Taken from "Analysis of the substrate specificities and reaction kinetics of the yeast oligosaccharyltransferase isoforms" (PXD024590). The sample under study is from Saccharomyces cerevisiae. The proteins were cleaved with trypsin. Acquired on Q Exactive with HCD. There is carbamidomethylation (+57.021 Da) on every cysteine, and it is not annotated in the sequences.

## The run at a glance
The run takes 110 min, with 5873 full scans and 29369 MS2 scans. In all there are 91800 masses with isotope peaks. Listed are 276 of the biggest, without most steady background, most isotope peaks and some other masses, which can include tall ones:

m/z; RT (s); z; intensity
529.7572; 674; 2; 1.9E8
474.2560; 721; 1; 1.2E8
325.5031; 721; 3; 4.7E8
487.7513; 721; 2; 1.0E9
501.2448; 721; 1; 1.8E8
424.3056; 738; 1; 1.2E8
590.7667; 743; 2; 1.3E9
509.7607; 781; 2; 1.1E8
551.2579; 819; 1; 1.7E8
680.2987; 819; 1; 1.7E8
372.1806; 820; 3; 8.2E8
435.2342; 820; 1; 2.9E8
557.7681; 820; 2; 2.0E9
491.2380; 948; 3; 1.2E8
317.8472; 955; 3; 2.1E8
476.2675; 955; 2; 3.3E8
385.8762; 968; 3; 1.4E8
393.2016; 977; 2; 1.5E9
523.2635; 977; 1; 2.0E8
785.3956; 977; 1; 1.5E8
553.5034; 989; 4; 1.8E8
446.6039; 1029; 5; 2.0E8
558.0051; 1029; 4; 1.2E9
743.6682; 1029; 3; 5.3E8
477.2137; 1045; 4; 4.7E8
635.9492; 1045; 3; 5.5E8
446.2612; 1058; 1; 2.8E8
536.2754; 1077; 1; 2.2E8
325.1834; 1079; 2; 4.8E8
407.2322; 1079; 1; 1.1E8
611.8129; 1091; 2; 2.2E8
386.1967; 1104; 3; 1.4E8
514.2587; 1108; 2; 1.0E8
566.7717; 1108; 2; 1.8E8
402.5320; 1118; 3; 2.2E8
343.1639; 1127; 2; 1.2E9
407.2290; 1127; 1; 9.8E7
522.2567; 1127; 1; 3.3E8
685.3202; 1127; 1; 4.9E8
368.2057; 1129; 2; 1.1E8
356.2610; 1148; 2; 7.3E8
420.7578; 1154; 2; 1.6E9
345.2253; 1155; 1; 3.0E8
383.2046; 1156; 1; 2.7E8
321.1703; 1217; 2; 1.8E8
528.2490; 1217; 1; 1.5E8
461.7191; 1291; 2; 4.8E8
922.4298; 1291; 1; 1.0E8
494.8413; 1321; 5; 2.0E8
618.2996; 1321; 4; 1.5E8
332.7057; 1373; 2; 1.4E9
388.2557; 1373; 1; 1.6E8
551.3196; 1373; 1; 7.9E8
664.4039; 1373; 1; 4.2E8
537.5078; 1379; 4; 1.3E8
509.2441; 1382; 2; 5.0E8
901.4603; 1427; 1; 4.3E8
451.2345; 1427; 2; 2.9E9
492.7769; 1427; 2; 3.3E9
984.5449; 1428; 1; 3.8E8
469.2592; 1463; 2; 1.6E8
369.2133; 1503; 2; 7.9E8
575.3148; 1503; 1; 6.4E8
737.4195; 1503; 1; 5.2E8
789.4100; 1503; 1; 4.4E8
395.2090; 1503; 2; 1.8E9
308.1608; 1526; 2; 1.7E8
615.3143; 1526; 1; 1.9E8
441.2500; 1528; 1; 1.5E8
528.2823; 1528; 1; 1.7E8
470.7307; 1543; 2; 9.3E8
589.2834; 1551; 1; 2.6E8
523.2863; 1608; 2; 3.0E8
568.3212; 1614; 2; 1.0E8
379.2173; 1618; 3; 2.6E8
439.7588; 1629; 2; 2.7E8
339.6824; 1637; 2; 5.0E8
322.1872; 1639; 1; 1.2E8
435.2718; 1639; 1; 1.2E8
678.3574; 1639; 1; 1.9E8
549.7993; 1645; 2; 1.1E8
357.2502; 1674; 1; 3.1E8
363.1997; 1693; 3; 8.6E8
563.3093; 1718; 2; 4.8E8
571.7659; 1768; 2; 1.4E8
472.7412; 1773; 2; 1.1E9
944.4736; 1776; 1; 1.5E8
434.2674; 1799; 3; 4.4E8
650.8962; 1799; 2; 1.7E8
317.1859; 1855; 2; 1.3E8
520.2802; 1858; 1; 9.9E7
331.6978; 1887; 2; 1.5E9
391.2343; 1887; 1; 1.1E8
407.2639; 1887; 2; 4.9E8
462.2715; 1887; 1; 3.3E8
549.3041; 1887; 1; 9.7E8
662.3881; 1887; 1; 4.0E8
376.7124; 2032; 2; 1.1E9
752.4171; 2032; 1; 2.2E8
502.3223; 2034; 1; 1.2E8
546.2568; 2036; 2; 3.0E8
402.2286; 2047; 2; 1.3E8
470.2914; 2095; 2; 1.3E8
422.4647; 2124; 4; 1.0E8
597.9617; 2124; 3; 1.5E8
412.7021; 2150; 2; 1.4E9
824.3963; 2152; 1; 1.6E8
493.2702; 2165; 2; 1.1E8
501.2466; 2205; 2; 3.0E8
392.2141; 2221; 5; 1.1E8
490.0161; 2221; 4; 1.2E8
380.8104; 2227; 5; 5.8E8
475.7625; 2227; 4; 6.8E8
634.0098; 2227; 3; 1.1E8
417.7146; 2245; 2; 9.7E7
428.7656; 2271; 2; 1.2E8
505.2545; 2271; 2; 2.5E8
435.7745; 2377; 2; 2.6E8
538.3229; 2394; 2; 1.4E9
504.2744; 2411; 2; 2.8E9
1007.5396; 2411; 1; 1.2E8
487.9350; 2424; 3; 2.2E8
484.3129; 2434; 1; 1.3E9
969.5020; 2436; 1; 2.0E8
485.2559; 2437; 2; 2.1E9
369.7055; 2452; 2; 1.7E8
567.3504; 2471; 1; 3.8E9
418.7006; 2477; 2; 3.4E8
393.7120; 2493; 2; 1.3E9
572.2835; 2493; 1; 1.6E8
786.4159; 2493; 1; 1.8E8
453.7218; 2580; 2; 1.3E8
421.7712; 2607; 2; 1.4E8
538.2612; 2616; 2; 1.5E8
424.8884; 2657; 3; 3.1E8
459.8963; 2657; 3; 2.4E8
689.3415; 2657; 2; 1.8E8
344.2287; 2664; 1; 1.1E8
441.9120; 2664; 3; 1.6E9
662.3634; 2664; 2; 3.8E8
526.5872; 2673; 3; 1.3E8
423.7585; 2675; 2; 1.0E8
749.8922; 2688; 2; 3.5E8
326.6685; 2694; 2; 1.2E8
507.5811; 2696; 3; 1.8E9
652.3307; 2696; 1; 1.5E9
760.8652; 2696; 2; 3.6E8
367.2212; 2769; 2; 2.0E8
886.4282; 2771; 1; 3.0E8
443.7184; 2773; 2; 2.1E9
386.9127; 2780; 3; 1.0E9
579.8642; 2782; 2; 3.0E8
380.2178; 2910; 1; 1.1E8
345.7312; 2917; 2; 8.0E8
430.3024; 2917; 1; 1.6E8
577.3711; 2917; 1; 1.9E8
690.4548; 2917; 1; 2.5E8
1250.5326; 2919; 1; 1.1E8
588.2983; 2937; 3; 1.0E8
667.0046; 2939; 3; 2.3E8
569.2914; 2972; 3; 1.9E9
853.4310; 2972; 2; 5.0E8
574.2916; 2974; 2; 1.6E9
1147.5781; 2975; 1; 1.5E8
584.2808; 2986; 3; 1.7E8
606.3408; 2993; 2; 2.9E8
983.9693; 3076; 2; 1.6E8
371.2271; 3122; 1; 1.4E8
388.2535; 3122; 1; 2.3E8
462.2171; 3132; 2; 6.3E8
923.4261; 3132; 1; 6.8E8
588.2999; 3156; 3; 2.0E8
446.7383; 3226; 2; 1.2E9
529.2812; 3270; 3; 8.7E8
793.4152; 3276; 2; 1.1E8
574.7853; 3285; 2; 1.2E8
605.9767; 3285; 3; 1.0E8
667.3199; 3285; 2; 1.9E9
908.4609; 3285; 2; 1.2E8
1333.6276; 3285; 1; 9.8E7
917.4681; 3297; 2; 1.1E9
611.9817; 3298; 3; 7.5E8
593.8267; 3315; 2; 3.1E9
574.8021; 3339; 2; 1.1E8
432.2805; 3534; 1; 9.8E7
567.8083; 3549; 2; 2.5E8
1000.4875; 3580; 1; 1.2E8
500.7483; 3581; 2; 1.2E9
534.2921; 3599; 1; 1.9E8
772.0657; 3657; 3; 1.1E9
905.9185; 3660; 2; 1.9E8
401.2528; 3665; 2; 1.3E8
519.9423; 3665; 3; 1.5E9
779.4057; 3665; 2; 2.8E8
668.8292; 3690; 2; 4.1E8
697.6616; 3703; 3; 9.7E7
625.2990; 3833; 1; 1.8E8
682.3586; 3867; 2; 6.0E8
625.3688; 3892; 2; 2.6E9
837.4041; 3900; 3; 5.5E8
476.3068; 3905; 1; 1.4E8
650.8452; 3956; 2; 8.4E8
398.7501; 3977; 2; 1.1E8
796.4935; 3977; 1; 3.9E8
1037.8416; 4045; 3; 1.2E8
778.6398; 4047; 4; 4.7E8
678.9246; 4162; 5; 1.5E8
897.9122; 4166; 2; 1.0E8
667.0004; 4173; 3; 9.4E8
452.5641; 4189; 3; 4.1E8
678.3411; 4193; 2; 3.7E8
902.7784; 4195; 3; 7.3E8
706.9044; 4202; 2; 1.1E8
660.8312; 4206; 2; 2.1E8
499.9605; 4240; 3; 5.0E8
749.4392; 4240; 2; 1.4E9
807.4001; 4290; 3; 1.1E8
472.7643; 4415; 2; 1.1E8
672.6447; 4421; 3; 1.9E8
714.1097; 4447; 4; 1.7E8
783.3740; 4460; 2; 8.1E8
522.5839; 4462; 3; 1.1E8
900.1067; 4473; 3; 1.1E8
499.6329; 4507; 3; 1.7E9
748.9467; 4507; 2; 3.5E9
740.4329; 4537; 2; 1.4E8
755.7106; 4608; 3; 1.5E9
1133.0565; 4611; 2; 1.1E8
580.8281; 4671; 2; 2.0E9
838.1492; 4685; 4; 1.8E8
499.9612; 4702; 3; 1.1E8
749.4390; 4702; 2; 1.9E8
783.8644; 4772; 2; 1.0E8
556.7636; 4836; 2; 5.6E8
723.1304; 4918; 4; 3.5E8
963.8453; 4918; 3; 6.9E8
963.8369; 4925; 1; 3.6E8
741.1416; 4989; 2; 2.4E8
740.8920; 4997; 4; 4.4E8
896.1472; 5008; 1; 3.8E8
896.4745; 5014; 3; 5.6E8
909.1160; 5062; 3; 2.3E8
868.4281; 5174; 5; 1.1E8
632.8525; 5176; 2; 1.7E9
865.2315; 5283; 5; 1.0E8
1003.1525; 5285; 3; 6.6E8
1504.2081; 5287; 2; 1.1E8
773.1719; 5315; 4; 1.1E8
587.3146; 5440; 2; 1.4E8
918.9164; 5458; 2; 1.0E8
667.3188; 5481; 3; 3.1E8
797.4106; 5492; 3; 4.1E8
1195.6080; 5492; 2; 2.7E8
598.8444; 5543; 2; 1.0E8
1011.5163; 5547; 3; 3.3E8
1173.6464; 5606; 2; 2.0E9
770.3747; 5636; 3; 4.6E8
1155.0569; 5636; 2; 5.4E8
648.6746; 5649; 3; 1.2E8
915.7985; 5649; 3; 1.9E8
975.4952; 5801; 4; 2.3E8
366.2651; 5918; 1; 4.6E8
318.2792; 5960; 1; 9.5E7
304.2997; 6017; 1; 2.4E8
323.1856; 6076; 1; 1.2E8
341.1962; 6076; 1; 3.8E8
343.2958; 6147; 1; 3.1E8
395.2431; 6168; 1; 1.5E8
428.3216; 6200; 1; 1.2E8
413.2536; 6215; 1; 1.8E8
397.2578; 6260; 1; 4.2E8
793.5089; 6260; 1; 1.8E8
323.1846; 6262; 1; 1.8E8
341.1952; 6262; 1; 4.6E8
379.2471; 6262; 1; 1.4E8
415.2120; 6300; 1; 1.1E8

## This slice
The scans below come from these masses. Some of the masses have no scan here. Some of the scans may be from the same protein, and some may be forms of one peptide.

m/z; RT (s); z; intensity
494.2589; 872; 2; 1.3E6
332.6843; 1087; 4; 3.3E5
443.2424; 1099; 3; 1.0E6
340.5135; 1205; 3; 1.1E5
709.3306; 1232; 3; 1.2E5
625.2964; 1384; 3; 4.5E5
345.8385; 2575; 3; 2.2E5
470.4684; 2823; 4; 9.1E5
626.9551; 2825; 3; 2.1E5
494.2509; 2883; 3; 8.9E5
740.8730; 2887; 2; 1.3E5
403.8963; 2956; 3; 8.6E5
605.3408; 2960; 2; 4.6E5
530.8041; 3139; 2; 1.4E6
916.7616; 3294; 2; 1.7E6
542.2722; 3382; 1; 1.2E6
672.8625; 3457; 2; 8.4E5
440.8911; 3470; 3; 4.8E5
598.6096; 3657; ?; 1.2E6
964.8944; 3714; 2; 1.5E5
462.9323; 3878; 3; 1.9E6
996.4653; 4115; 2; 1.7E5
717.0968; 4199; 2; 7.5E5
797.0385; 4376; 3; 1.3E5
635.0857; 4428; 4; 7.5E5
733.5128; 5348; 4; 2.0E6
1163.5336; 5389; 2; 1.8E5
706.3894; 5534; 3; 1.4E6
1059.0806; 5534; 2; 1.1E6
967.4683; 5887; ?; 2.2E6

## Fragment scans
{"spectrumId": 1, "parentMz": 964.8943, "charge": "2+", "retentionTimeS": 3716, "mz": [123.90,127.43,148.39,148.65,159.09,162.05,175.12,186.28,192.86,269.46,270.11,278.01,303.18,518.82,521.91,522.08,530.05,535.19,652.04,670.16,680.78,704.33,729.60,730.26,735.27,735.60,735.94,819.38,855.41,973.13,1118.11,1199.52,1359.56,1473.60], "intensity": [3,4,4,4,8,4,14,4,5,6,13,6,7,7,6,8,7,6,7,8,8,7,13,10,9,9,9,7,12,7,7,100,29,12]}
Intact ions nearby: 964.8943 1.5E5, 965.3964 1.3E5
Interpretation: PGDWNCPSCGFSNFQR [0.90]
From: Putative RNA-binding protein involved in heterochromatin assembly (NRP1, P32770)
Matched peaks: 1199.52 -> y10, 1359.56 -> y11, 175.12 -> y1, 270.11 -> b3, 1473.60 -> y12, 855.41 -> y7, 730.26 -> b6, 159.09 -> immonium W, 303.18 -> y2

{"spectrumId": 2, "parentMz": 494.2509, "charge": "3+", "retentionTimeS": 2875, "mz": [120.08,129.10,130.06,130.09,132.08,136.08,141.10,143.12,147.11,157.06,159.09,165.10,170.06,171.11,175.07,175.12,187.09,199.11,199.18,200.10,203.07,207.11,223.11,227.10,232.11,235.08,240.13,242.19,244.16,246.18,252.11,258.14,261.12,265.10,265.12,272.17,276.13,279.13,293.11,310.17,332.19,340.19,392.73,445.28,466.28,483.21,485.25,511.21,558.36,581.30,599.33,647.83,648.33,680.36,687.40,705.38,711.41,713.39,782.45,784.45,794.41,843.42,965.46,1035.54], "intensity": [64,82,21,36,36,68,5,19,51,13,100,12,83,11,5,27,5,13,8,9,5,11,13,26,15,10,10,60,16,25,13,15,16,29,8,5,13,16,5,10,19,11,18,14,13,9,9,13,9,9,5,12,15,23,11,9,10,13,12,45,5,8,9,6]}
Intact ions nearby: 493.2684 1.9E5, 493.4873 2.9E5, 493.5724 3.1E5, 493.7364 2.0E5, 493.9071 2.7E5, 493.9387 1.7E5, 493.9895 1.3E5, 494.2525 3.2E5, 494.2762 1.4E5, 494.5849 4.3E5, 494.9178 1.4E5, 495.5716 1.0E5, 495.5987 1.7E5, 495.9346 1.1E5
Interpretation: WCVNHPEILGQK [0.99]
From: Putative RNA-binding protein involved in heterochromatin assembly (NRP1, P32770)
Matched peaks: 159.09 -> immonium W, 129.10 -> y1-18, 147.11 -> y1, 784.45 -> y7, 130.09 -> y1-17, 332.19 -> y3, 392.73 -> y7^2, 648.33 -> y11^2+i, 258.14 -> y2-17, 445.28 -> y4, 511.21 -> CVNH internal, 647.83 -> y11^2, 340.19 -> PEI internal, 687.40 -> y6, 558.36 -> y5

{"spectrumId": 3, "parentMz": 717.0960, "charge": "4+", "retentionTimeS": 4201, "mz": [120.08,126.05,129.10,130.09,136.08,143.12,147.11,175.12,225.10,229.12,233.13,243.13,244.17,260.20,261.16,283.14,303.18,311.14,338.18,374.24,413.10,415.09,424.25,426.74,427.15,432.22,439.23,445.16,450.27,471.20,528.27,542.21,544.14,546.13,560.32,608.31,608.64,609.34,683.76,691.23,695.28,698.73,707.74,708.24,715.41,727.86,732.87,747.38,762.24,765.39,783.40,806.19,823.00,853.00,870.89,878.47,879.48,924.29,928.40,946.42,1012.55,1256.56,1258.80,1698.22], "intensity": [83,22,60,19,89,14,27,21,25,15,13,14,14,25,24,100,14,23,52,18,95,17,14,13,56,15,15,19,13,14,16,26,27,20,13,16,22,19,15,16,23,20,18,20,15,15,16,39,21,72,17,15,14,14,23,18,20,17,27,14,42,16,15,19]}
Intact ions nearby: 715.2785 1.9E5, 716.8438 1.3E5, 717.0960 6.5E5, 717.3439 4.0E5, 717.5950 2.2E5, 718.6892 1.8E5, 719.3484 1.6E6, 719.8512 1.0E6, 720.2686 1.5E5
Interpretation: SHITLGSSILDGLDDEDDEHNQVLNK isolated at M+1 [0.90]
From: Protein OPY2 (OPY2, Q06810)
Matched peaks: 765.39 -> b8-18, 129.10 -> y1-18, 338.18 -> b3, 928.40 -> y16^2, 147.11 -> y1, 225.10 -> b2, 261.16 -> y2, 870.89 -> y15^2, 879.48 -> b9-18+i, 130.09 -> y1-17, 609.34 -> b6, 878.47 -> b9-18, 374.24 -> y3, 783.40 -> b8, 439.23 -> b4, 715.41 -> y6

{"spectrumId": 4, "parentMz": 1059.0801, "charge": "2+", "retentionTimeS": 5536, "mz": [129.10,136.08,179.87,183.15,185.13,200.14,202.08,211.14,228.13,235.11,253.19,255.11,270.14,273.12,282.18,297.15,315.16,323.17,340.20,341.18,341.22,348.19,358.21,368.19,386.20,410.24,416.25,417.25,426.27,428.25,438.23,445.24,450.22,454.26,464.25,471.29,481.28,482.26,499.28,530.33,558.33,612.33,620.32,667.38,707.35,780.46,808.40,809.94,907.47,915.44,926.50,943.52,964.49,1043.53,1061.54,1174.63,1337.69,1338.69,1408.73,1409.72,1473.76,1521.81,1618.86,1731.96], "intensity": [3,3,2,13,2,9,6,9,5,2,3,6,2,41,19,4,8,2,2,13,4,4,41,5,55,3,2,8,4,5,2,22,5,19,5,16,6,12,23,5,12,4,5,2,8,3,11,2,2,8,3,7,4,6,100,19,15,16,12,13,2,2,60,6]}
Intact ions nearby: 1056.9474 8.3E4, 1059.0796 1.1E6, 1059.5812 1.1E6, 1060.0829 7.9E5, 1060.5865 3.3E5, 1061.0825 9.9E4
Interpretation: ASNILPIAYIPGVTSGLSTDK [0.99]
From: Protein OPY2 (OPY2, Q06810)
Matched peaks: 1061.54 -> y11, 1618.86 -> y16, 386.20 -> b4, 273.12 -> b3, 358.21 -> a4, 499.28 -> b5, 445.24 -> PIAY internal, 1174.63 -> y12, 282.18 -> PIA internal, 1338.69 -> y13+i, 471.29 -> a5, 1337.69 -> y13, 1409.72 -> y14+i, 183.15 -> LP-28 internal, 558.33 -> PIAYI internal, 482.26 -> b5-17, 1408.73 -> y14, 808.40 -> y8, 200.14 -> NI-28 internal, 211.14 -> LP internal, 315.16 -> SNI internal, 707.35 -> y7, 943.52 -> b9, 1043.53 -> y11-18, 255.11 -> b3-18, 202.08 -> SN internal, 481.28 -> b5-18, 368.19 -> b4-18, 428.25 -> SNIL internal, 620.32 -> y6, 450.22 -> y4, 228.13 -> NI internal, 964.49 -> y10, 341.22 -> NIL internal, 348.19 -> IAY internal, 297.15 -> SNI-18 internal, 780.46 -> b8, 129.10 -> y1-18, 136.08 -> immonium Y, 185.13 -> IA internal, 809.94 -> y16^2, 907.47 -> y9, 1521.81 -> y15, 235.11 -> AY internal

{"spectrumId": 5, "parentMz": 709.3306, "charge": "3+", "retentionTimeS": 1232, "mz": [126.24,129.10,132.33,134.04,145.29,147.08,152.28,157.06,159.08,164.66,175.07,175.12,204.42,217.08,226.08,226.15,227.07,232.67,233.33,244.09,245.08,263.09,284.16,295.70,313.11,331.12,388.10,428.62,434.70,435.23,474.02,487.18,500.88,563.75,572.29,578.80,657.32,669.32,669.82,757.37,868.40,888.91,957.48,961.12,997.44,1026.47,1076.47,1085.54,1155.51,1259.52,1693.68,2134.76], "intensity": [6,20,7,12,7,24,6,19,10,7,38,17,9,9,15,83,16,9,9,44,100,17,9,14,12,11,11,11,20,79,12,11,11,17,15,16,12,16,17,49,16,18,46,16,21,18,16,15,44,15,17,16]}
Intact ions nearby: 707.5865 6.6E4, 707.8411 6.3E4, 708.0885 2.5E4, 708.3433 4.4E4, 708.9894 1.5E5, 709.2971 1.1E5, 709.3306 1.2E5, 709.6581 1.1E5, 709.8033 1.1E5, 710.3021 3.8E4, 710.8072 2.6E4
Interpretation: SSSSSSSSNSAAQSIGQHPYR isolated at M+1 [0.90]
From: ATP-dependent permease PDR15 (PDR15, Q04182)
Matched peaks: 435.23 -> y3, 757.37 -> y6, 957.48 -> y8, 244.09 -> b3-18, 175.07 -> b2, 147.08 -> a2, 157.06 -> b2-18, 888.91 -> y17^2, 175.12 -> y1, 578.80 -> y10^2, 1085.54 -> y9, 572.29 -> y4, 331.12 -> b4-18

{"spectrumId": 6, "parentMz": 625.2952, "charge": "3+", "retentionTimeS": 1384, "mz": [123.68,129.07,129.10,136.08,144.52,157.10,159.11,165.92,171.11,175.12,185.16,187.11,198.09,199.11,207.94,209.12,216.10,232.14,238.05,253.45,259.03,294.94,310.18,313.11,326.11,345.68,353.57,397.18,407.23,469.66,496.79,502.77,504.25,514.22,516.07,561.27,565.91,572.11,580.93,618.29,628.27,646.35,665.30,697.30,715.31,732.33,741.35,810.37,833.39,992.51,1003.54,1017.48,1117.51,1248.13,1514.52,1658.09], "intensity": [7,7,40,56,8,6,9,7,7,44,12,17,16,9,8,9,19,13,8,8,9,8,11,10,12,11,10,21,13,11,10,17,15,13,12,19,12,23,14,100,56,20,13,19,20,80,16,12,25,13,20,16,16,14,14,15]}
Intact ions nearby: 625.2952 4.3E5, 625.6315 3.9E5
Interpretation: TPSNNNISVNTNGGSNAGR [0.99]
From: Putative RNA-binding protein involved in heterochromatin assembly (NRP1, P32770)
Matched peaks: 618.29 -> y7, 732.33 -> y8, 628.27 -> b6, 175.12 -> y1, 833.39 -> y9, 715.31 -> y8-17, 216.10 -> NT internal, 561.27 -> y6, 187.11 -> SV internal, 741.35 -> b7, 198.09 -> NT-18 internal, 504.25 -> y5, 232.14 -> y2, 514.22 -> b5, 810.37 -> b8-18, 159.11 -> SV-28 internal, 199.11 -> b2, 129.07 -> AG internal, 171.11 -> a2

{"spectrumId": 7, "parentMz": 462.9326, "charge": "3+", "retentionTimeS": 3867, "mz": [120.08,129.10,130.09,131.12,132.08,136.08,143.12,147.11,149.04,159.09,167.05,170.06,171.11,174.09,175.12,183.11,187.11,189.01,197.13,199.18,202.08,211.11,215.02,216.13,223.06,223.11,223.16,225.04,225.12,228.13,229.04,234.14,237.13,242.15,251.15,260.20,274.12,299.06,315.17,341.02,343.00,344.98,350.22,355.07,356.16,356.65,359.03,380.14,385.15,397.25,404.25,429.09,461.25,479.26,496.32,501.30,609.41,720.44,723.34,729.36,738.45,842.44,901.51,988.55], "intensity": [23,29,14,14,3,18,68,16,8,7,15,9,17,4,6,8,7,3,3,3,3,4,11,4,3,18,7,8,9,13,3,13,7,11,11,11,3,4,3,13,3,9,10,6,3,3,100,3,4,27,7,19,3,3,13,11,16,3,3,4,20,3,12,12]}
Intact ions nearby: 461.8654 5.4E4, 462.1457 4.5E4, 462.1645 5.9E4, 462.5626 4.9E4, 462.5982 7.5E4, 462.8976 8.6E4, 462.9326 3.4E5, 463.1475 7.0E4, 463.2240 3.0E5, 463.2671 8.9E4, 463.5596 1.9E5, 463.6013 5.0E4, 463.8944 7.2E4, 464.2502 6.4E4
Interpretation: GLLNSYELVHIK isolated at M+1 [0.99]
From: ADIPOR-like receptor IZH2 (IZH2, Q12442)
Matched peaks: 143.12 -> a2, 129.10 -> y1-18, 397.25 -> y3, 738.45 -> y6, 136.08 -> immonium Y, 171.11 -> b2, 147.11 -> y1, 609.41 -> y5, 130.09 -> y1-17, 496.32 -> y4, 988.55 -> y8, 901.51 -> y7, 260.20 -> y2, 350.22 -> LVH internal, 720.44 -> y6-18, 315.17 -> LNS internal, 380.14 -> SYE internal, 479.26 -> ELVH internal

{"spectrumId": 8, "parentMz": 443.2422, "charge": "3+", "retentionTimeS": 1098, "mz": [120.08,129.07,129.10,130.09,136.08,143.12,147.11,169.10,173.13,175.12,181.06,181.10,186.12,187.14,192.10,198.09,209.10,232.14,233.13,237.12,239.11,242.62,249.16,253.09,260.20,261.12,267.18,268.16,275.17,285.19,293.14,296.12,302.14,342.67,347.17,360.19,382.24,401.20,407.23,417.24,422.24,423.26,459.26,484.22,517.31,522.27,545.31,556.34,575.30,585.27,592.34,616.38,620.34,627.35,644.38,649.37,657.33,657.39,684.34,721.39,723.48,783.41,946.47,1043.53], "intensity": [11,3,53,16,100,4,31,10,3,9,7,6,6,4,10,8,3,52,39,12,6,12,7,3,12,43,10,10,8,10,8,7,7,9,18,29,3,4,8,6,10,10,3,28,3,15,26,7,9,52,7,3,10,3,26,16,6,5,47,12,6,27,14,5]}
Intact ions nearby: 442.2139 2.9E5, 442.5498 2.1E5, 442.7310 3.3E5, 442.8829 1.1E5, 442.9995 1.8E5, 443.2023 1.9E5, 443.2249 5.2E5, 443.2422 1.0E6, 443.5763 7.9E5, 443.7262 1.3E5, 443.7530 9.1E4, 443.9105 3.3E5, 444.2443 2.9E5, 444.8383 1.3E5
Interpretation: KGVPYVVTHDGR [0.99]
From: Small ribosomal subunit protein eS4B (RPS4B, P0CX36)
Matched peaks: 136.08 -> immonium Y, 232.14 -> y2, 585.27 -> y5, 684.34 -> y6, 261.12 -> PY internal, 233.13 -> PY-28 internal, 360.19 -> VPY internal, 484.22 -> y4, 783.41 -> y7, 644.38 -> b6, 545.31 -> b5, 347.17 -> y3, 522.27 -> y9^2, 946.47 -> y8, 242.62 -> y4^2, 267.18 -> b3-18, 285.19 -> b3, 169.10 -> b2-17, 268.16 -> b3-17, 342.67 -> y6^2, 175.12 -> y1, 293.14 -> y5^2, 239.11 -> TH internal, 186.12 -> b2, 1043.53 -> y9, 459.26 -> VPYV internal, 382.24 -> b4, 253.09 -> HD internal, 616.38 -> a6, 627.35 -> b6-17, 517.31 -> a5

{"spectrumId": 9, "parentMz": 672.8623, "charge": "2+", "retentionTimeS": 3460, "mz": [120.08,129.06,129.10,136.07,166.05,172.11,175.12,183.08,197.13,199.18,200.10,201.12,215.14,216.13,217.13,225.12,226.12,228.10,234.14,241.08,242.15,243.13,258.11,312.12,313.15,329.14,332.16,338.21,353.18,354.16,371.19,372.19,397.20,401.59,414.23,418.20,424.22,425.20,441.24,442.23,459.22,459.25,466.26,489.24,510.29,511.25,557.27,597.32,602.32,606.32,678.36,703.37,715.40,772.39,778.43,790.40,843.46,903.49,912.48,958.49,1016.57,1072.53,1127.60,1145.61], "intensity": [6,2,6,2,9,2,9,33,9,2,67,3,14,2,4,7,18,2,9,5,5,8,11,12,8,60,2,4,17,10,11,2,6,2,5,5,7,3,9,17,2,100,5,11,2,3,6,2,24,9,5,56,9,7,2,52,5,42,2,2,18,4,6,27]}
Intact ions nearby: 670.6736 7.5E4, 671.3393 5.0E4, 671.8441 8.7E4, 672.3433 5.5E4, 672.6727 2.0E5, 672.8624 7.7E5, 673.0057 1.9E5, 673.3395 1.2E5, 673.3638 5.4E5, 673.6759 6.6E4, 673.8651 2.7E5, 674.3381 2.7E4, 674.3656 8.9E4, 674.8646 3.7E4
Interpretation: AQEILSPFPQSK [0.99]
From: Putative RNA-binding protein involved in heterochromatin assembly (NRP1, P32770)
Matched peaks: 459.25 -> y4, 200.10 -> b2, 329.14 -> b3, 703.37 -> y6, 790.40 -> y7, 903.49 -> y8, 183.08 -> b2-17, 1145.61 -> y10, 226.12 -> PQ internal, 1016.57 -> y9, 353.18 -> QEI-18 internal, 442.23 -> b4, 215.14 -> EI-28 internal, 312.12 -> b3-17, 371.19 -> QEI internal, 258.11 -> QE internal, 441.24 -> y4-18, 606.32 -> y5, 234.14 -> y2, 243.13 -> EI internal, 313.15 -> PQS internal, 424.22 -> b4-18, 225.12 -> EI-18 internal, 772.39 -> y7-18, 557.27 -> PFPQS internal, 120.08 -> immonium F, 1127.60 -> y10-18, 129.10 -> y1-18, 414.23 -> a4, 425.20 -> b4-17, 201.12 -> LS internal, 332.16 -> SPF internal, 216.13 -> y2-18, 172.11 -> a2

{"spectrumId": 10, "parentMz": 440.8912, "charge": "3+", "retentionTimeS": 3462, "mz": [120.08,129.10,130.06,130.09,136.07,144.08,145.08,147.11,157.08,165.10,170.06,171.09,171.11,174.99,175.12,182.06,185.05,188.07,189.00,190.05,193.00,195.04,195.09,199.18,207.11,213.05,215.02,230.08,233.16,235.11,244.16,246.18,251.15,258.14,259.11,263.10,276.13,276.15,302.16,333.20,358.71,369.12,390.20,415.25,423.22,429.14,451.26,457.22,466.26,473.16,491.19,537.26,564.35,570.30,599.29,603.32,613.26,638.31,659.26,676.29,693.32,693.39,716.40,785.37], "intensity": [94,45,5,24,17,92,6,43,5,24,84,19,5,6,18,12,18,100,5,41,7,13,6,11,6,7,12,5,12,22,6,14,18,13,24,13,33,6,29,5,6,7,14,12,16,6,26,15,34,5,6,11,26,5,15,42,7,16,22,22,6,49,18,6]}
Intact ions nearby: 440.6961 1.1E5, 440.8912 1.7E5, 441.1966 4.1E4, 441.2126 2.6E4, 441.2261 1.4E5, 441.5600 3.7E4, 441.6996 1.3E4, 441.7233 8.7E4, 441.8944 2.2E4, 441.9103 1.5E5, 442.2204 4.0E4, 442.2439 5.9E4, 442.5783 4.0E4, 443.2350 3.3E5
Interpretation: DNDFILHGYVK [0.99]
From: ADIPOR-like receptor IZH2 (IZH2, Q12442)
Matched peaks: 120.08 -> immonium F, 129.10 -> y1-18, 147.11 -> y1, 603.32 -> y5, 466.26 -> y4, 302.16 -> y5^2, 130.09 -> y1-17, 716.40 -> y6, 136.07 -> immonium Y, 457.22 -> HGYV internal, 246.18 -> y2, 415.25 -> y7^2, 213.05 -> b2-17, 358.71 -> y6^2, 230.08 -> b2

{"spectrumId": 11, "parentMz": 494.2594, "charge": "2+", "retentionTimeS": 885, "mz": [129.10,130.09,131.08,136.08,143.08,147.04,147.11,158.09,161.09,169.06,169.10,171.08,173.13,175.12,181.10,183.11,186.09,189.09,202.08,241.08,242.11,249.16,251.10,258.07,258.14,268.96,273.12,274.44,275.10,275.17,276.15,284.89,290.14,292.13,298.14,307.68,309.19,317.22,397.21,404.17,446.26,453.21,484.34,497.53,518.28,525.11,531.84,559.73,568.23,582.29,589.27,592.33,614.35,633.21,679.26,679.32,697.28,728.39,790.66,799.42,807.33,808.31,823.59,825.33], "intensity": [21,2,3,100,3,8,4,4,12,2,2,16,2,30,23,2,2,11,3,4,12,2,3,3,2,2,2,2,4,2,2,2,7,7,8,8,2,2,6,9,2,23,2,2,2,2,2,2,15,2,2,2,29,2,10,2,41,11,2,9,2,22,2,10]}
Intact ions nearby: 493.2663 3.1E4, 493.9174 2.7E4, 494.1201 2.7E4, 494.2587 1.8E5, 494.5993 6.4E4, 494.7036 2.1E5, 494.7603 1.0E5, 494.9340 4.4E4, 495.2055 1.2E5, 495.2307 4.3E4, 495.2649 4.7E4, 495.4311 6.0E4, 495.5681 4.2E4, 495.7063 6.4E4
Interpretation: TSANPAEVAK [0.99]
From: ADIPOR-like receptor IZH2 (IZH2, Q12442)
Matched peaks: 614.35 -> y6, 453.21 -> b5-18, 129.10 -> y1-18, 171.08 -> b2-18, 242.11 -> b3-18, 161.09 -> a2, 728.39 -> y7, 189.09 -> b2, 799.42 -> y8, 298.14 -> PAE internal, 307.68 -> y6^2, 397.21 -> PAEV internal, 147.11 -> y1, 317.22 -> y3, 130.09 -> y1-17, 446.26 -> y4, 273.12 -> SAN internal

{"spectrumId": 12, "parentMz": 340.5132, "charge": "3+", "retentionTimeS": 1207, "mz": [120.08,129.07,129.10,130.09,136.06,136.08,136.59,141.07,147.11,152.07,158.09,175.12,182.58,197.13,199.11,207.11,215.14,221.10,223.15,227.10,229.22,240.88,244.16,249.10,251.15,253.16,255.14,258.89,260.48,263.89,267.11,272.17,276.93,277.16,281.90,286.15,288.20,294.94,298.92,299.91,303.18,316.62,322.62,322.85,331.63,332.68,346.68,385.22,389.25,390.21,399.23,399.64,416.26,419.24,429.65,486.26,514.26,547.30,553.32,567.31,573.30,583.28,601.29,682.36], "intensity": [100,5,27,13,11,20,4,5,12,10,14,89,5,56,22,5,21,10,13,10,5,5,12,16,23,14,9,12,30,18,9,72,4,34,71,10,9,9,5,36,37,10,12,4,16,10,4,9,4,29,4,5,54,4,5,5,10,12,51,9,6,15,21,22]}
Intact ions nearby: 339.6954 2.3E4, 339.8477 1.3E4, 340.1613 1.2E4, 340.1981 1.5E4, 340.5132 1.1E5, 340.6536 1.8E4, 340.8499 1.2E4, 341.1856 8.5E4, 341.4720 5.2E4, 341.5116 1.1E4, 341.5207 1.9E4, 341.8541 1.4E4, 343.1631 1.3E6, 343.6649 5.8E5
Interpretation: LRDESFPR [0.99]
From: ATP-dependent permease PDR15 (PDR15, Q04182)
Matched peaks: 120.08 -> immonium F, 175.12 -> y1, 272.17 -> y2, 601.29 -> b5, 583.28 -> b5-18, 253.16 -> b2-17, 158.09 -> y1-17, 514.26 -> b4, 255.14 -> y2-17, 385.22 -> b3, 573.30 -> a5, 486.26 -> a4, 136.59 -> y2^2, 419.24 -> y3

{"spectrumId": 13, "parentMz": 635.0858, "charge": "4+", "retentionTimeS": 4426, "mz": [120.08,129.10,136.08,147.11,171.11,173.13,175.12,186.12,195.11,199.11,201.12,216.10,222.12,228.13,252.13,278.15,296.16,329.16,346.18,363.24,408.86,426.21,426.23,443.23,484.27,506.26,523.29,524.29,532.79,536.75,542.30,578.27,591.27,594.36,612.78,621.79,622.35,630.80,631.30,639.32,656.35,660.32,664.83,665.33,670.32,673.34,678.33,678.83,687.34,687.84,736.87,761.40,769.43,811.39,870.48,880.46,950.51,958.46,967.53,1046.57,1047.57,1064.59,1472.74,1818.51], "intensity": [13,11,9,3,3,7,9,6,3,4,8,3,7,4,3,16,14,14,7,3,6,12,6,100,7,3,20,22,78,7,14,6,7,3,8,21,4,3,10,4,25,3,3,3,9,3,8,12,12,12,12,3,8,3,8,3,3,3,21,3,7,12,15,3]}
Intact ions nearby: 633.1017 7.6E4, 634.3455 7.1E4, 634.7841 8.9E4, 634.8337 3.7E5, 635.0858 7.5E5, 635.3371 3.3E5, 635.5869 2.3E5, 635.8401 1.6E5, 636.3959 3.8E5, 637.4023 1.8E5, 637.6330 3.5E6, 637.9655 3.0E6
Interpretation: KDESHTLFNTSLVPPTLNVPGNR isolated at M+1 [0.99]
From: Protein OPY2 (OPY2, Q06810)
Matched peaks: 443.23 -> y4, 532.79 -> y10^2, 656.35 -> y6, 524.29 -> y10-17^2, 621.79 -> b11-18^2, 967.53 -> y9, 523.29 -> PPTLN internal, 278.15 -> PPT-18 internal, 1472.74 -> b13, 542.30 -> y5, 329.16 -> y3-17, 296.16 -> PPT internal, 120.08 -> immonium F, 426.21 -> y4-17, 687.84 -> b12^2+i, 1064.59 -> y10, 736.87 -> b13^2, 687.34 -> b12^2, 678.83 -> b12-17^2, 631.30 -> b11^2+i, 175.12 -> y1, 678.33 -> b12-18^2, 769.43 -> y7, 870.48 -> y8, 201.12 -> SL internal, 536.75 -> b9^2, 346.18 -> y3, 1047.57 -> y10-18+i, 484.27 -> y9^2, 222.12 -> y4^2, 173.13 -> SL-28 internal, 578.27 -> b10-18^2, 426.23 -> PTLN internal, 639.32 -> y6-17, 199.11 -> PT internal, 228.13 -> LN internal, 195.11 -> PP internal, 958.46 -> b8, 216.10 -> NT internal, 630.80 -> b11^2, 1046.57 -> y10-18, 811.39 -> b7, 950.51 -> y9-17, 171.11 -> PT-28 internal

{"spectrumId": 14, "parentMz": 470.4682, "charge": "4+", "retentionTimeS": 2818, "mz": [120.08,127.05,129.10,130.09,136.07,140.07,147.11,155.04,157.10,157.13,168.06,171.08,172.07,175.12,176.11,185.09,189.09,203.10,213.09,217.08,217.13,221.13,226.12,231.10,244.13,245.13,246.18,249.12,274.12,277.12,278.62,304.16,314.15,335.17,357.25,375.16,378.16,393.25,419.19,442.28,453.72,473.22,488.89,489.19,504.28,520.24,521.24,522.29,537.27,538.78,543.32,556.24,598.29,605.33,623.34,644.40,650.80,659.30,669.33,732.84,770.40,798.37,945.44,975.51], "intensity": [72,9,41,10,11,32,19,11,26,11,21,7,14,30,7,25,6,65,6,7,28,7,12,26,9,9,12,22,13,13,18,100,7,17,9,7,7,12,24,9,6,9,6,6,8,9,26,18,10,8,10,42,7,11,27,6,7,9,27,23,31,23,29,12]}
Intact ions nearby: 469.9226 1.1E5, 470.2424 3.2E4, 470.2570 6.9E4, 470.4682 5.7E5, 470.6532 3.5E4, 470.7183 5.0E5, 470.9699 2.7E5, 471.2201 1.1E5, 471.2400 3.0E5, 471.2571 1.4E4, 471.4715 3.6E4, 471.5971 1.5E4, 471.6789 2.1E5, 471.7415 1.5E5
Interpretation: TESPFEDKFEIHDER [0.99]
From: Protein OPY2 (OPY2, Q06810)
Matched peaks: 304.16 -> y2, 120.08 -> immonium F, 203.10 -> a2, 556.24 -> y4, 175.12 -> y1, 945.44 -> y7, 217.13 -> PF-28 internal, 669.33 -> y5, 231.10 -> b2, 157.10 -> SP-28 internal, 521.24 -> y12^3, 185.09 -> SP internal, 419.19 -> y3, 798.37 -> y6, 732.84 -> y11^2, 249.12 -> FE-28 internal, 278.62 -> y4^2, 335.17 -> y5^2, 277.12 -> FE internal, 537.27 -> y8^2, 245.13 -> PF internal, 244.13 -> DK internal, 659.30 -> y10^2, 520.24 -> FEDK internal, 473.22 -> y7^2, 217.08 -> ES internal, 488.89 -> y11^3, 189.09 -> ES-28 internal, 213.09 -> b2-18, 489.19 -> PFED internal

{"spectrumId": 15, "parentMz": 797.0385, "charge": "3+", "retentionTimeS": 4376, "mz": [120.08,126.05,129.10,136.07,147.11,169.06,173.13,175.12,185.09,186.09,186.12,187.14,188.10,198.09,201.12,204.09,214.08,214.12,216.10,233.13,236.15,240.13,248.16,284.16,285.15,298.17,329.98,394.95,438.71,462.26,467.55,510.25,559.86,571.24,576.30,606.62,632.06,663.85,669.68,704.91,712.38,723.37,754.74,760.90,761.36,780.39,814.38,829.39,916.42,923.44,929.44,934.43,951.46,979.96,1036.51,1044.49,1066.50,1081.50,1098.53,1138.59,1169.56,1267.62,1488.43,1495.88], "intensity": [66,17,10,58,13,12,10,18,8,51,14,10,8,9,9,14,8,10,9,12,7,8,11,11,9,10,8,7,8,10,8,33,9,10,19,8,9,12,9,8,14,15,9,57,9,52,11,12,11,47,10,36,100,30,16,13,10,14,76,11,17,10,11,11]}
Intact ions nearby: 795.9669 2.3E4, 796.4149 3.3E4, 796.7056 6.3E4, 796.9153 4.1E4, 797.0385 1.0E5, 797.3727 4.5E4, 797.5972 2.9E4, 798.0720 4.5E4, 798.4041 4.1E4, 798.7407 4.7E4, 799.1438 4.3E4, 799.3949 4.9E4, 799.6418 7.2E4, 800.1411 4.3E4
Interpretation: ANVNFSNVGDNSAFGNGFNSSIR isolated at M+1 [0.90]
From: Putative RNA-binding protein involved in heterochromatin assembly (NRP1, P32770)
Matched peaks: 951.46 -> y9, 1098.53 -> y10, 120.08 -> immonium F, 780.39 -> y7, 186.09 -> b2, 934.43 -> y9-17, 576.30 -> y5, 175.12 -> y1, 1169.56 -> y11, 723.37 -> y6, 1081.50 -> y10-17, 186.12 -> NV-28 internal, 169.06 -> b2-17, 214.12 -> NV internal, 462.26 -> y4, 173.13 -> SI-28 internal, 201.12 -> SI internal, 285.15 -> b3, 438.71 -> y8-18^2

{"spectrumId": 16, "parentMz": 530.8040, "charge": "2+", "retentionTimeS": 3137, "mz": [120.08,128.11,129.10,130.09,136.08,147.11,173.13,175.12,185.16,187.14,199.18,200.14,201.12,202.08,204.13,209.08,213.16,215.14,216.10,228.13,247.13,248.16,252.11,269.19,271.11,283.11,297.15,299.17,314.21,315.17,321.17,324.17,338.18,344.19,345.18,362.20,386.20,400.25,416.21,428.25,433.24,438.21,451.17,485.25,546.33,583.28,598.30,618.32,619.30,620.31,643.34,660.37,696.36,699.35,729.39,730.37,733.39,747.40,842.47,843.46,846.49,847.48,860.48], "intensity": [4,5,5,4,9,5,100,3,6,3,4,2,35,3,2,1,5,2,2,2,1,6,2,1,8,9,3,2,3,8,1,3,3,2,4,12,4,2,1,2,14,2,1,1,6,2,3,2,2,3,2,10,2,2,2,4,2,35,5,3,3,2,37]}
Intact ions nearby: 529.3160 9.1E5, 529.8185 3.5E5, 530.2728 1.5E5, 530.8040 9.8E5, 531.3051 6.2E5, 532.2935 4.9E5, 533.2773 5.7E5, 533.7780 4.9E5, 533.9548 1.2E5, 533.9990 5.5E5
Interpretation: SILSNLANTK [0.99]
From: Putative RNA-binding protein involved in heterochromatin assembly (NRP1, P32770)
Matched peaks: 173.13 -> a2, 860.48 -> y8, 201.12 -> b2, 747.40 -> y7, 433.24 -> y4, 362.20 -> y3, 660.37 -> y6, 315.17 -> LSN internal, 248.16 -> y2, 546.33 -> y5, 147.11 -> y1, 842.47 -> y8-18, 129.10 -> y1-18, 345.18 -> y3-17, 130.09 -> y1-17, 386.20 -> SNLA internal, 730.37 -> y7-17, 843.46 -> y8-17, 297.15 -> LSN-18 internal, 202.08 -> SN internal, 314.21 -> b3, 643.34 -> y6-17, 228.13 -> NL internal, 216.10 -> NT internal, 299.17 -> NLA internal, 428.25 -> ILSN internal, 729.39 -> y7-18, 200.14 -> NL-28 internal, 344.19 -> y3-18, 416.21 -> y4-17

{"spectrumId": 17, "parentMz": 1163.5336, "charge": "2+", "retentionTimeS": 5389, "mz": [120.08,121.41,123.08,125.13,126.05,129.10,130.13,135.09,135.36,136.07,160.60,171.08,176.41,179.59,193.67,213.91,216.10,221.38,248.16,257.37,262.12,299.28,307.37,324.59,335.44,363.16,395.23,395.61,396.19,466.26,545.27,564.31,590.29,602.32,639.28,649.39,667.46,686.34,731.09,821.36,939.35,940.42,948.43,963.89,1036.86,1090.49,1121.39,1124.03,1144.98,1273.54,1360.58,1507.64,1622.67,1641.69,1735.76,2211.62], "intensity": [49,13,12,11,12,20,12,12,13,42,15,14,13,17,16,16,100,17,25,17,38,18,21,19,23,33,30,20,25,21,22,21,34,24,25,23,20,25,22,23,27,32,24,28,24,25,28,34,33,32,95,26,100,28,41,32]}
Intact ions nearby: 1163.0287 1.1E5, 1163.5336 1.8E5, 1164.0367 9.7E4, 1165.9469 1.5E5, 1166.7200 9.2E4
Interpretation: TNFNLLDFSTDNDSSTSAFTK isolated at M+1 [0.99]
From: Glutathione transferase 3 (GTT3, P39996)
Matched peaks: 216.10 -> b2, 1622.67 -> y15, 1360.58 -> y13, 120.08 -> immonium F, 1735.76 -> y16, 262.12 -> NF internal, 590.29 -> b5, 363.16 -> b3, 1273.54 -> y12, 395.23 -> y3, 1507.64 -> y14, 686.34 -> b6-17, 248.16 -> y2, 948.43 -> b8-17, 466.26 -> y4, 129.10 -> y1-18

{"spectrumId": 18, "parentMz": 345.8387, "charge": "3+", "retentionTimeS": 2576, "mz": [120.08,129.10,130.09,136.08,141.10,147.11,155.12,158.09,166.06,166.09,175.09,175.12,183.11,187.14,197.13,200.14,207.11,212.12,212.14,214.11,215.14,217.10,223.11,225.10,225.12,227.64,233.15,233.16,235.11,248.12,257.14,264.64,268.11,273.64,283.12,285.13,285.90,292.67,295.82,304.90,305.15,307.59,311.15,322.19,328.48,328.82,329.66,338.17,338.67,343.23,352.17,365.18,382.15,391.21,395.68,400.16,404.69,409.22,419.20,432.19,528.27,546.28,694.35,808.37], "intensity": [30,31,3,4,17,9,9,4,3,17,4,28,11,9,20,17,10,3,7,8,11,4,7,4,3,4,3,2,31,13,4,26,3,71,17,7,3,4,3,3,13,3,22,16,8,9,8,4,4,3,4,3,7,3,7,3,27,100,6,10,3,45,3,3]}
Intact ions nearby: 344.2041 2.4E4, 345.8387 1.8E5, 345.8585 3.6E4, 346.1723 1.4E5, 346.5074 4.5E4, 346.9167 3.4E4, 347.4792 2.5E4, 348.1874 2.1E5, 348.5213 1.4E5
Interpretation: NIDFHSFR [0.99]
From: Glutathione transferase 3 (GTT3, P39996)
Matched peaks: 409.22 -> y3, 273.64 -> y4^2, 546.28 -> y4, 235.11 -> SF internal, 120.08 -> immonium F, 175.12 -> y1, 404.69 -> y6^2, 264.64 -> y4-18^2, 200.14 -> a2, 322.19 -> y2, 207.11 -> SF-28 internal, 285.13 -> FH internal, 395.68 -> y6-18^2, 225.10 -> HS internal, 158.09 -> y1-17, 257.14 -> FH-28 internal, 217.10 -> SF-18 internal, 338.17 -> y5-18^2, 400.16 -> DFH internal, 391.21 -> y3-18, 528.27 -> y4-18, 808.37 -> y6

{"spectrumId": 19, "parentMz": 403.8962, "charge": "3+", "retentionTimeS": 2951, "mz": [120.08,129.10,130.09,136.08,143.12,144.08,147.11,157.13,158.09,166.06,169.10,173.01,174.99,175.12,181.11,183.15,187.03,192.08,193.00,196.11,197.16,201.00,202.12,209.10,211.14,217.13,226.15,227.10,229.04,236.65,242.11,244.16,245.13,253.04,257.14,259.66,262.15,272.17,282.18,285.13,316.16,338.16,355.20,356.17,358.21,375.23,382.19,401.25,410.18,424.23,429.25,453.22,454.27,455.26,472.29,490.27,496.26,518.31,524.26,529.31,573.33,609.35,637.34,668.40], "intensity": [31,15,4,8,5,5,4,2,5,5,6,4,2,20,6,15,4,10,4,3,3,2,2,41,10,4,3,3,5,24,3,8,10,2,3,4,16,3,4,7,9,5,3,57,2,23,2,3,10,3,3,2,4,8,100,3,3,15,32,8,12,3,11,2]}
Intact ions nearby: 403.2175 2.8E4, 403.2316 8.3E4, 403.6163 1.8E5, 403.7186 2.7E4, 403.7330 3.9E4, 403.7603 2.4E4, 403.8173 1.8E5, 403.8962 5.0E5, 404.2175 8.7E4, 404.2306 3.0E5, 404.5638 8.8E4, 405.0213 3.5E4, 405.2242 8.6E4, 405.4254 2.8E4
Interpretation: AHFPAITPLSR [0.99]
From: Putative RNA-binding protein involved in heterochromatin assembly (NRP1, P32770)
Matched peaks: 472.29 -> y4, 356.17 -> b3, 209.10 -> b2, 524.26 -> b5, 120.08 -> immonium F, 236.65 -> y4^2, 375.23 -> y3, 175.12 -> y1, 262.15 -> y2, 183.15 -> PL-28 internal, 573.33 -> y5, 637.34 -> b6, 245.13 -> y2-17, 211.14 -> PL internal, 316.16 -> FPA internal, 455.26 -> y4-17, 285.13 -> HF internal, 181.11 -> a2, 169.10 -> PA internal, 158.09 -> y1-17, 338.16 -> b3-18, 454.27 -> y4-18, 282.18 -> PAI internal, 609.35 -> a6, 496.26 -> a5, 257.14 -> HF-28 internal, 429.25 -> FPAI internal, 382.19 -> HFP internal, 453.22 -> b4, 668.40 -> y6-18, 358.21 -> y3-17

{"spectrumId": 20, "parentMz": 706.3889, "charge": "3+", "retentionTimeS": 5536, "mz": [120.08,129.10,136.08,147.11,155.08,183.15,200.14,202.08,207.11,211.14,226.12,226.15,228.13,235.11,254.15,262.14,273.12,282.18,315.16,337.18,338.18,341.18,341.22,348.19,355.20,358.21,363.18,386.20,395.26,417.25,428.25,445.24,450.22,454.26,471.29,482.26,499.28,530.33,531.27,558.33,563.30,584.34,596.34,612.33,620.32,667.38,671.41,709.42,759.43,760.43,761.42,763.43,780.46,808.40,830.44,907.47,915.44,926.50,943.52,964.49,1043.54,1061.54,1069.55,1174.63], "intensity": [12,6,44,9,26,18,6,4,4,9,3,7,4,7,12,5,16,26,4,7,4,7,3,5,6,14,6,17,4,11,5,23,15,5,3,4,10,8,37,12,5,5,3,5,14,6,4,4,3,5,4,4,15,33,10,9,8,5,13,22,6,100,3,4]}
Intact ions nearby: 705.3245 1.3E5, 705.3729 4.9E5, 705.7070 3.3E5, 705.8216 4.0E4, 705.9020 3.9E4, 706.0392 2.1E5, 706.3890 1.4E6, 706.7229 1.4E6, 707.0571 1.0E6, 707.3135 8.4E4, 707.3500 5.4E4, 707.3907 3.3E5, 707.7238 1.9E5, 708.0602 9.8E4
The same neutral mass as scan 4, at another charge and at about the same time. Recurring here: that scan's b9, y4, y6, y8, y9, y10, y11 and y12.
Interpretation: ASNILPIAYIPGVTSGLSTDK [0.99]
From: Protein OPY2 (OPY2, Q06810)
Matched peaks: 1061.54 -> y11, 136.08 -> immonium Y, 531.27 -> y11^2, 808.40 -> y8, 282.18 -> PIA internal, 155.08 -> PG internal, 445.24 -> PIAY internal, 964.49 -> y10, 183.15 -> LP-28 internal, 386.20 -> b4, 273.12 -> b3, 780.46 -> b8, 450.22 -> y4, 358.21 -> a4, 620.32 -> y6, 943.52 -> b9, 254.15 -> PGV internal, 558.33 -> PIAYI internal, 499.28 -> b5, 211.14 -> LP internal, 907.47 -> y9, 147.11 -> y1, 235.11 -> AY internal, 1043.54 -> y11-18, 129.10 -> y1-18, 200.14 -> NI-28 internal, 363.18 -> y3, 355.20 -> PGVT internal, 926.50 -> b9-17, 348.19 -> IAY internal, 262.14 -> y2, 428.25 -> SNIL internal, 563.30 -> y5, 763.43 -> b8-17, 207.11 -> AY-28 internal, 709.42 -> b7, 482.26 -> b5-17, 202.08 -> SN internal, 228.13 -> NI internal, 395.26 -> LPIA internal, 315.16 -> SNI internal, 1174.63 -> y12, 341.22 -> NIL internal, 471.29 -> a5, 596.34 -> b6

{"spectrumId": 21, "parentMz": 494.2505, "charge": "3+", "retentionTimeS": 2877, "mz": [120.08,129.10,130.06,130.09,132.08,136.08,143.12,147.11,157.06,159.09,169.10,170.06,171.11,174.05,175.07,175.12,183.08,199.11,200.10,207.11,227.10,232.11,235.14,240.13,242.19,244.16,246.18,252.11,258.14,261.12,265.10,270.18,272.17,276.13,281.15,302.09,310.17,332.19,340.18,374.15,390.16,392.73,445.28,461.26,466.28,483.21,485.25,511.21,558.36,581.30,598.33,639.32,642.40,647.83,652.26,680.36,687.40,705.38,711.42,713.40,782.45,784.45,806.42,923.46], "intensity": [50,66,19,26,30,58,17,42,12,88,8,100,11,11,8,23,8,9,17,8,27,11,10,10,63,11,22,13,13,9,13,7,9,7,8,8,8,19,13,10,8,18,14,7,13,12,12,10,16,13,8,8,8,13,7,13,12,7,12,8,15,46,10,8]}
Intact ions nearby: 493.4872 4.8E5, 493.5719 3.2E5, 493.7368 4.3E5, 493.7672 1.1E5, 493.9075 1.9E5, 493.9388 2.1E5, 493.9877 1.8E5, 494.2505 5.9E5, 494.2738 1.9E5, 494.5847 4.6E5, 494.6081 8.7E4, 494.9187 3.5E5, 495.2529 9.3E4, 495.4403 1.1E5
Same precursor as scan 2 and at about the same time. Recurring here: scan 2's y1, y3, y4, y5, y6, y7, y7^2 and y11^2.
Interpretation: WCVNHPEILGQK [0.99]
From: Putative RNA-binding protein involved in heterochromatin assembly (NRP1, P32770)
Matched peaks: 159.09 -> immonium W, 129.10 -> y1-18, 784.45 -> y7, 147.11 -> y1, 130.09 -> y1-17, 332.19 -> y3, 392.73 -> y7^2, 558.36 -> y5, 445.28 -> y4, 258.14 -> y2-17, 647.83 -> y11^2, 340.18 -> PEI internal, 687.40 -> y6, 511.21 -> CVNH internal, 374.15 -> CVN internal, 639.32 -> y11-17^2, 461.26 -> y8^2

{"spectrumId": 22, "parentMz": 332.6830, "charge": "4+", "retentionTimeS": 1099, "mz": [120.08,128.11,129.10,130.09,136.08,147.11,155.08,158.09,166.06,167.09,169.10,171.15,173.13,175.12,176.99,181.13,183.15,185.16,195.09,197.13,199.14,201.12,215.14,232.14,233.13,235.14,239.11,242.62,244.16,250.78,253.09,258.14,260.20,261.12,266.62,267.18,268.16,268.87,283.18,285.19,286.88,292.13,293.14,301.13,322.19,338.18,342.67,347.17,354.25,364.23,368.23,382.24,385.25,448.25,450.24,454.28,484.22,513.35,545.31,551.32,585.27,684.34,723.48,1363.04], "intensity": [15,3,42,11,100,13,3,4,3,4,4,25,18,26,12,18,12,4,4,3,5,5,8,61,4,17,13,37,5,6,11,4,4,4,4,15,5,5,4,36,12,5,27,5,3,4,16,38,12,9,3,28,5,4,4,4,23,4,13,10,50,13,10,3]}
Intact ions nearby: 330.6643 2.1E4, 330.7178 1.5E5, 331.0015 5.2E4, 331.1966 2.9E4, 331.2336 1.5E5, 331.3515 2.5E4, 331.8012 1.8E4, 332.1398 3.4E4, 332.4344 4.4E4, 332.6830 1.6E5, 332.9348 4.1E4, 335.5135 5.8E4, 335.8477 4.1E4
The same neutral mass as scan 8, at another charge and at about the same time. The peaks in common include that scan's y2, y3, y4, y4^2, y5, y5^2, y6 and y6^2.
Interpretation: KGVPYVVTHDGR [0.99]
From: Small ribosomal subunit protein eS4B (RPS4B, P0CX36)
Matched peaks: 136.08 -> immonium Y, 232.14 -> y2, 585.27 -> y5, 347.17 -> y3, 242.62 -> y4^2, 285.19 -> b3, 382.24 -> b4, 293.14 -> y5^2, 175.12 -> y1, 171.15 -> VV-28 internal, 484.22 -> y4, 173.13 -> VT-28 internal, 342.67 -> y6^2, 267.18 -> b3-18, 684.34 -> y6, 545.31 -> b5, 239.11 -> TH internal, 354.25 -> a4, 253.09 -> HD internal, 364.23 -> b4-18, 268.16 -> b3-17, 201.12 -> VT internal, 199.14 -> VV internal, 169.10 -> b2-17, 158.09 -> y1-17, 261.12 -> PY internal, 233.13 -> PY-28 internal, 338.18 -> VTH internal, 197.13 -> VP internal

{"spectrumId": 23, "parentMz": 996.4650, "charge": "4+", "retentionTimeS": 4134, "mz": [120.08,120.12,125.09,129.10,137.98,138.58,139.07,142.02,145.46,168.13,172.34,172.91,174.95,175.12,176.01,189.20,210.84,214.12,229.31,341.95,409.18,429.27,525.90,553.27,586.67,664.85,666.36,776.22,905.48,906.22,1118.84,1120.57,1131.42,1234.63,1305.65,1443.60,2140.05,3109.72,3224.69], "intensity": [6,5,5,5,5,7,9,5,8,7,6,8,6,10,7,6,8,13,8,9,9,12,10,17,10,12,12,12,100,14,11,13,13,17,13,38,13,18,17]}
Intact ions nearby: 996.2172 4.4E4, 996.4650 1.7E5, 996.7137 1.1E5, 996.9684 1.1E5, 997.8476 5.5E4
Interpretation: VNSGSSSNISNTAANHPYGAPEFNM[+15.9949]IANNTPAALTYNR isolated at M+1 [0.20] / VNSGSSSNISNTAAN[+0.9840]HPYGAPEFNM[+15.9949]IANNTPAALTYNR [0.10] / VNSGSSSNISNTAANHPYGAPEFN[+0.9840]M[+15.9949]IANNTPAALTYNR [0.10] / VNSGSSSNISN[+0.9840]TAANHPYGAPEFNM[+15.9949]IANNTPAALTYNR [0.10] / something else [0.50]
A deamidated peptide is hard to tell from a heavier isotope of the unmodified one.
From: Putative RNA-binding protein involved in heterochromatin assembly (NRP1, P32770), if the peptide is right
Matched peaks (top candidate): 905.48 -> y8, 553.27 -> y4, 1234.63 -> y11, 1120.57 -> y10, 214.12 -> b2, 1305.65 -> y12, 666.36 -> y5, 175.12 -> y1, 120.08 -> immonium F

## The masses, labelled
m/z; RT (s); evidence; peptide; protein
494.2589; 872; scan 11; TSANPAEVAK; IZH2
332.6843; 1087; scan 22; KGVPYVVTHDGR; RPS4B
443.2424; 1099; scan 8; KGVPYVVTHDGR; RPS4B
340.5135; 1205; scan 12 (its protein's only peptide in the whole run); LRDESFPR; PDR15 (rests on one peptide)
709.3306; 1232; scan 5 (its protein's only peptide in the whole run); SSSSSSSSNSAAQSIGQHPYR isolated at M+1; PDR15 (rests on one peptide)
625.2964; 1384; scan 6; TPSNNNISVNTNGGSNAGR; NRP1
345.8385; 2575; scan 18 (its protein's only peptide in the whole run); NIDFHSFR; GTT3 (rests on one peptide)
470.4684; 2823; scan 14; TESPFEDKFEIHDER; OPY2
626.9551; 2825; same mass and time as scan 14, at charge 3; TESPFEDKFEIHDER; OPY2
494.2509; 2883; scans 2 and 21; WCVNHPEILGQK; NRP1
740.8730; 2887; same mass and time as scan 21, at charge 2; WCVNHPEILGQK; NRP1
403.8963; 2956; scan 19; AHFPAITPLSR; NRP1
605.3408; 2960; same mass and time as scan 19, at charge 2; AHFPAITPLSR; NRP1
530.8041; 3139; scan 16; SILSNLANTK; NRP1
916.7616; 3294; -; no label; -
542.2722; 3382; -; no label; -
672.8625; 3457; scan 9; AQEILSPFPQSK; NRP1
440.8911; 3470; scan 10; DNDFILHGYVK; IZH2
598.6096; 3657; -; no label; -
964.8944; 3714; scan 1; PGDWNCPSCGFSNFQR; NRP1
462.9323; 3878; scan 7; GLLNSYELVHIK isolated at M+1; IZH2
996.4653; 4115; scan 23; VNSGSSSNISNTAANHPYGAPEFNM[+15.9949]IANNTPAALTYNR isolated at M+1 (only a guess); NRP1, if the peptide is right
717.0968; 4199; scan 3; SHITLGSSILDGLDDEDDEHNQVLNK isolated at M+1; OPY2
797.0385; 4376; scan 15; ANVNFSNVGDNSAFGNGFNSSIR isolated at M+1; NRP1
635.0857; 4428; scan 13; KDESHTLFNTSLVPPTLNVPGNR isolated at M+1; OPY2
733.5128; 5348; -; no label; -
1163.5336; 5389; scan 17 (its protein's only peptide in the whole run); TNFNLLDFSTDNDSSTSAFTK isolated at M+1; GTT3 (rests on one peptide)
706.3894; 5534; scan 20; ASNILPIAYIPGVTSGLSTDK; OPY2
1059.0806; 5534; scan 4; ASNILPIAYIPGVTSGLSTDK; OPY2
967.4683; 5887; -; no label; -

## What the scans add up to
- Scans 1, 2, 6, 9, 15, 16, 19 and 21: 7 peptides of Putative RNA-binding protein involved in heterochromatin assembly (NRP1, P32770). These scans cover residues 122-133, 309-318, 340-351, 356-371, 446-456, 632-650 and 696-718 of its 719 residues. Scan 23 may belong here too.
- Scans 3, 4, 13, 14 and 20: 4 peptides of Protein OPY2 (OPY2, Q06810). These scans cover residues 164-186, 196-216, 236-261 and 346-360 of its 360 residues.
- Scans 5 and 12: 2 peptides of ATP-dependent permease PDR15 (PDR15, Q04182). These scans cover residues 15-35 and 952-959 of its 1529 residues.
- Scans 7, 10 and 11: 3 peptides of ADIPOR-like receptor IZH2 (IZH2, Q12442). These scans cover residues 22-31, 51-61 and 299-310 of its 317 residues.
- Scans 17 and 18: 2 peptides of Glutathione transferase 3 (GTT3, P39996). These scans cover residues 137-157 and 295-302 of its 337 residues.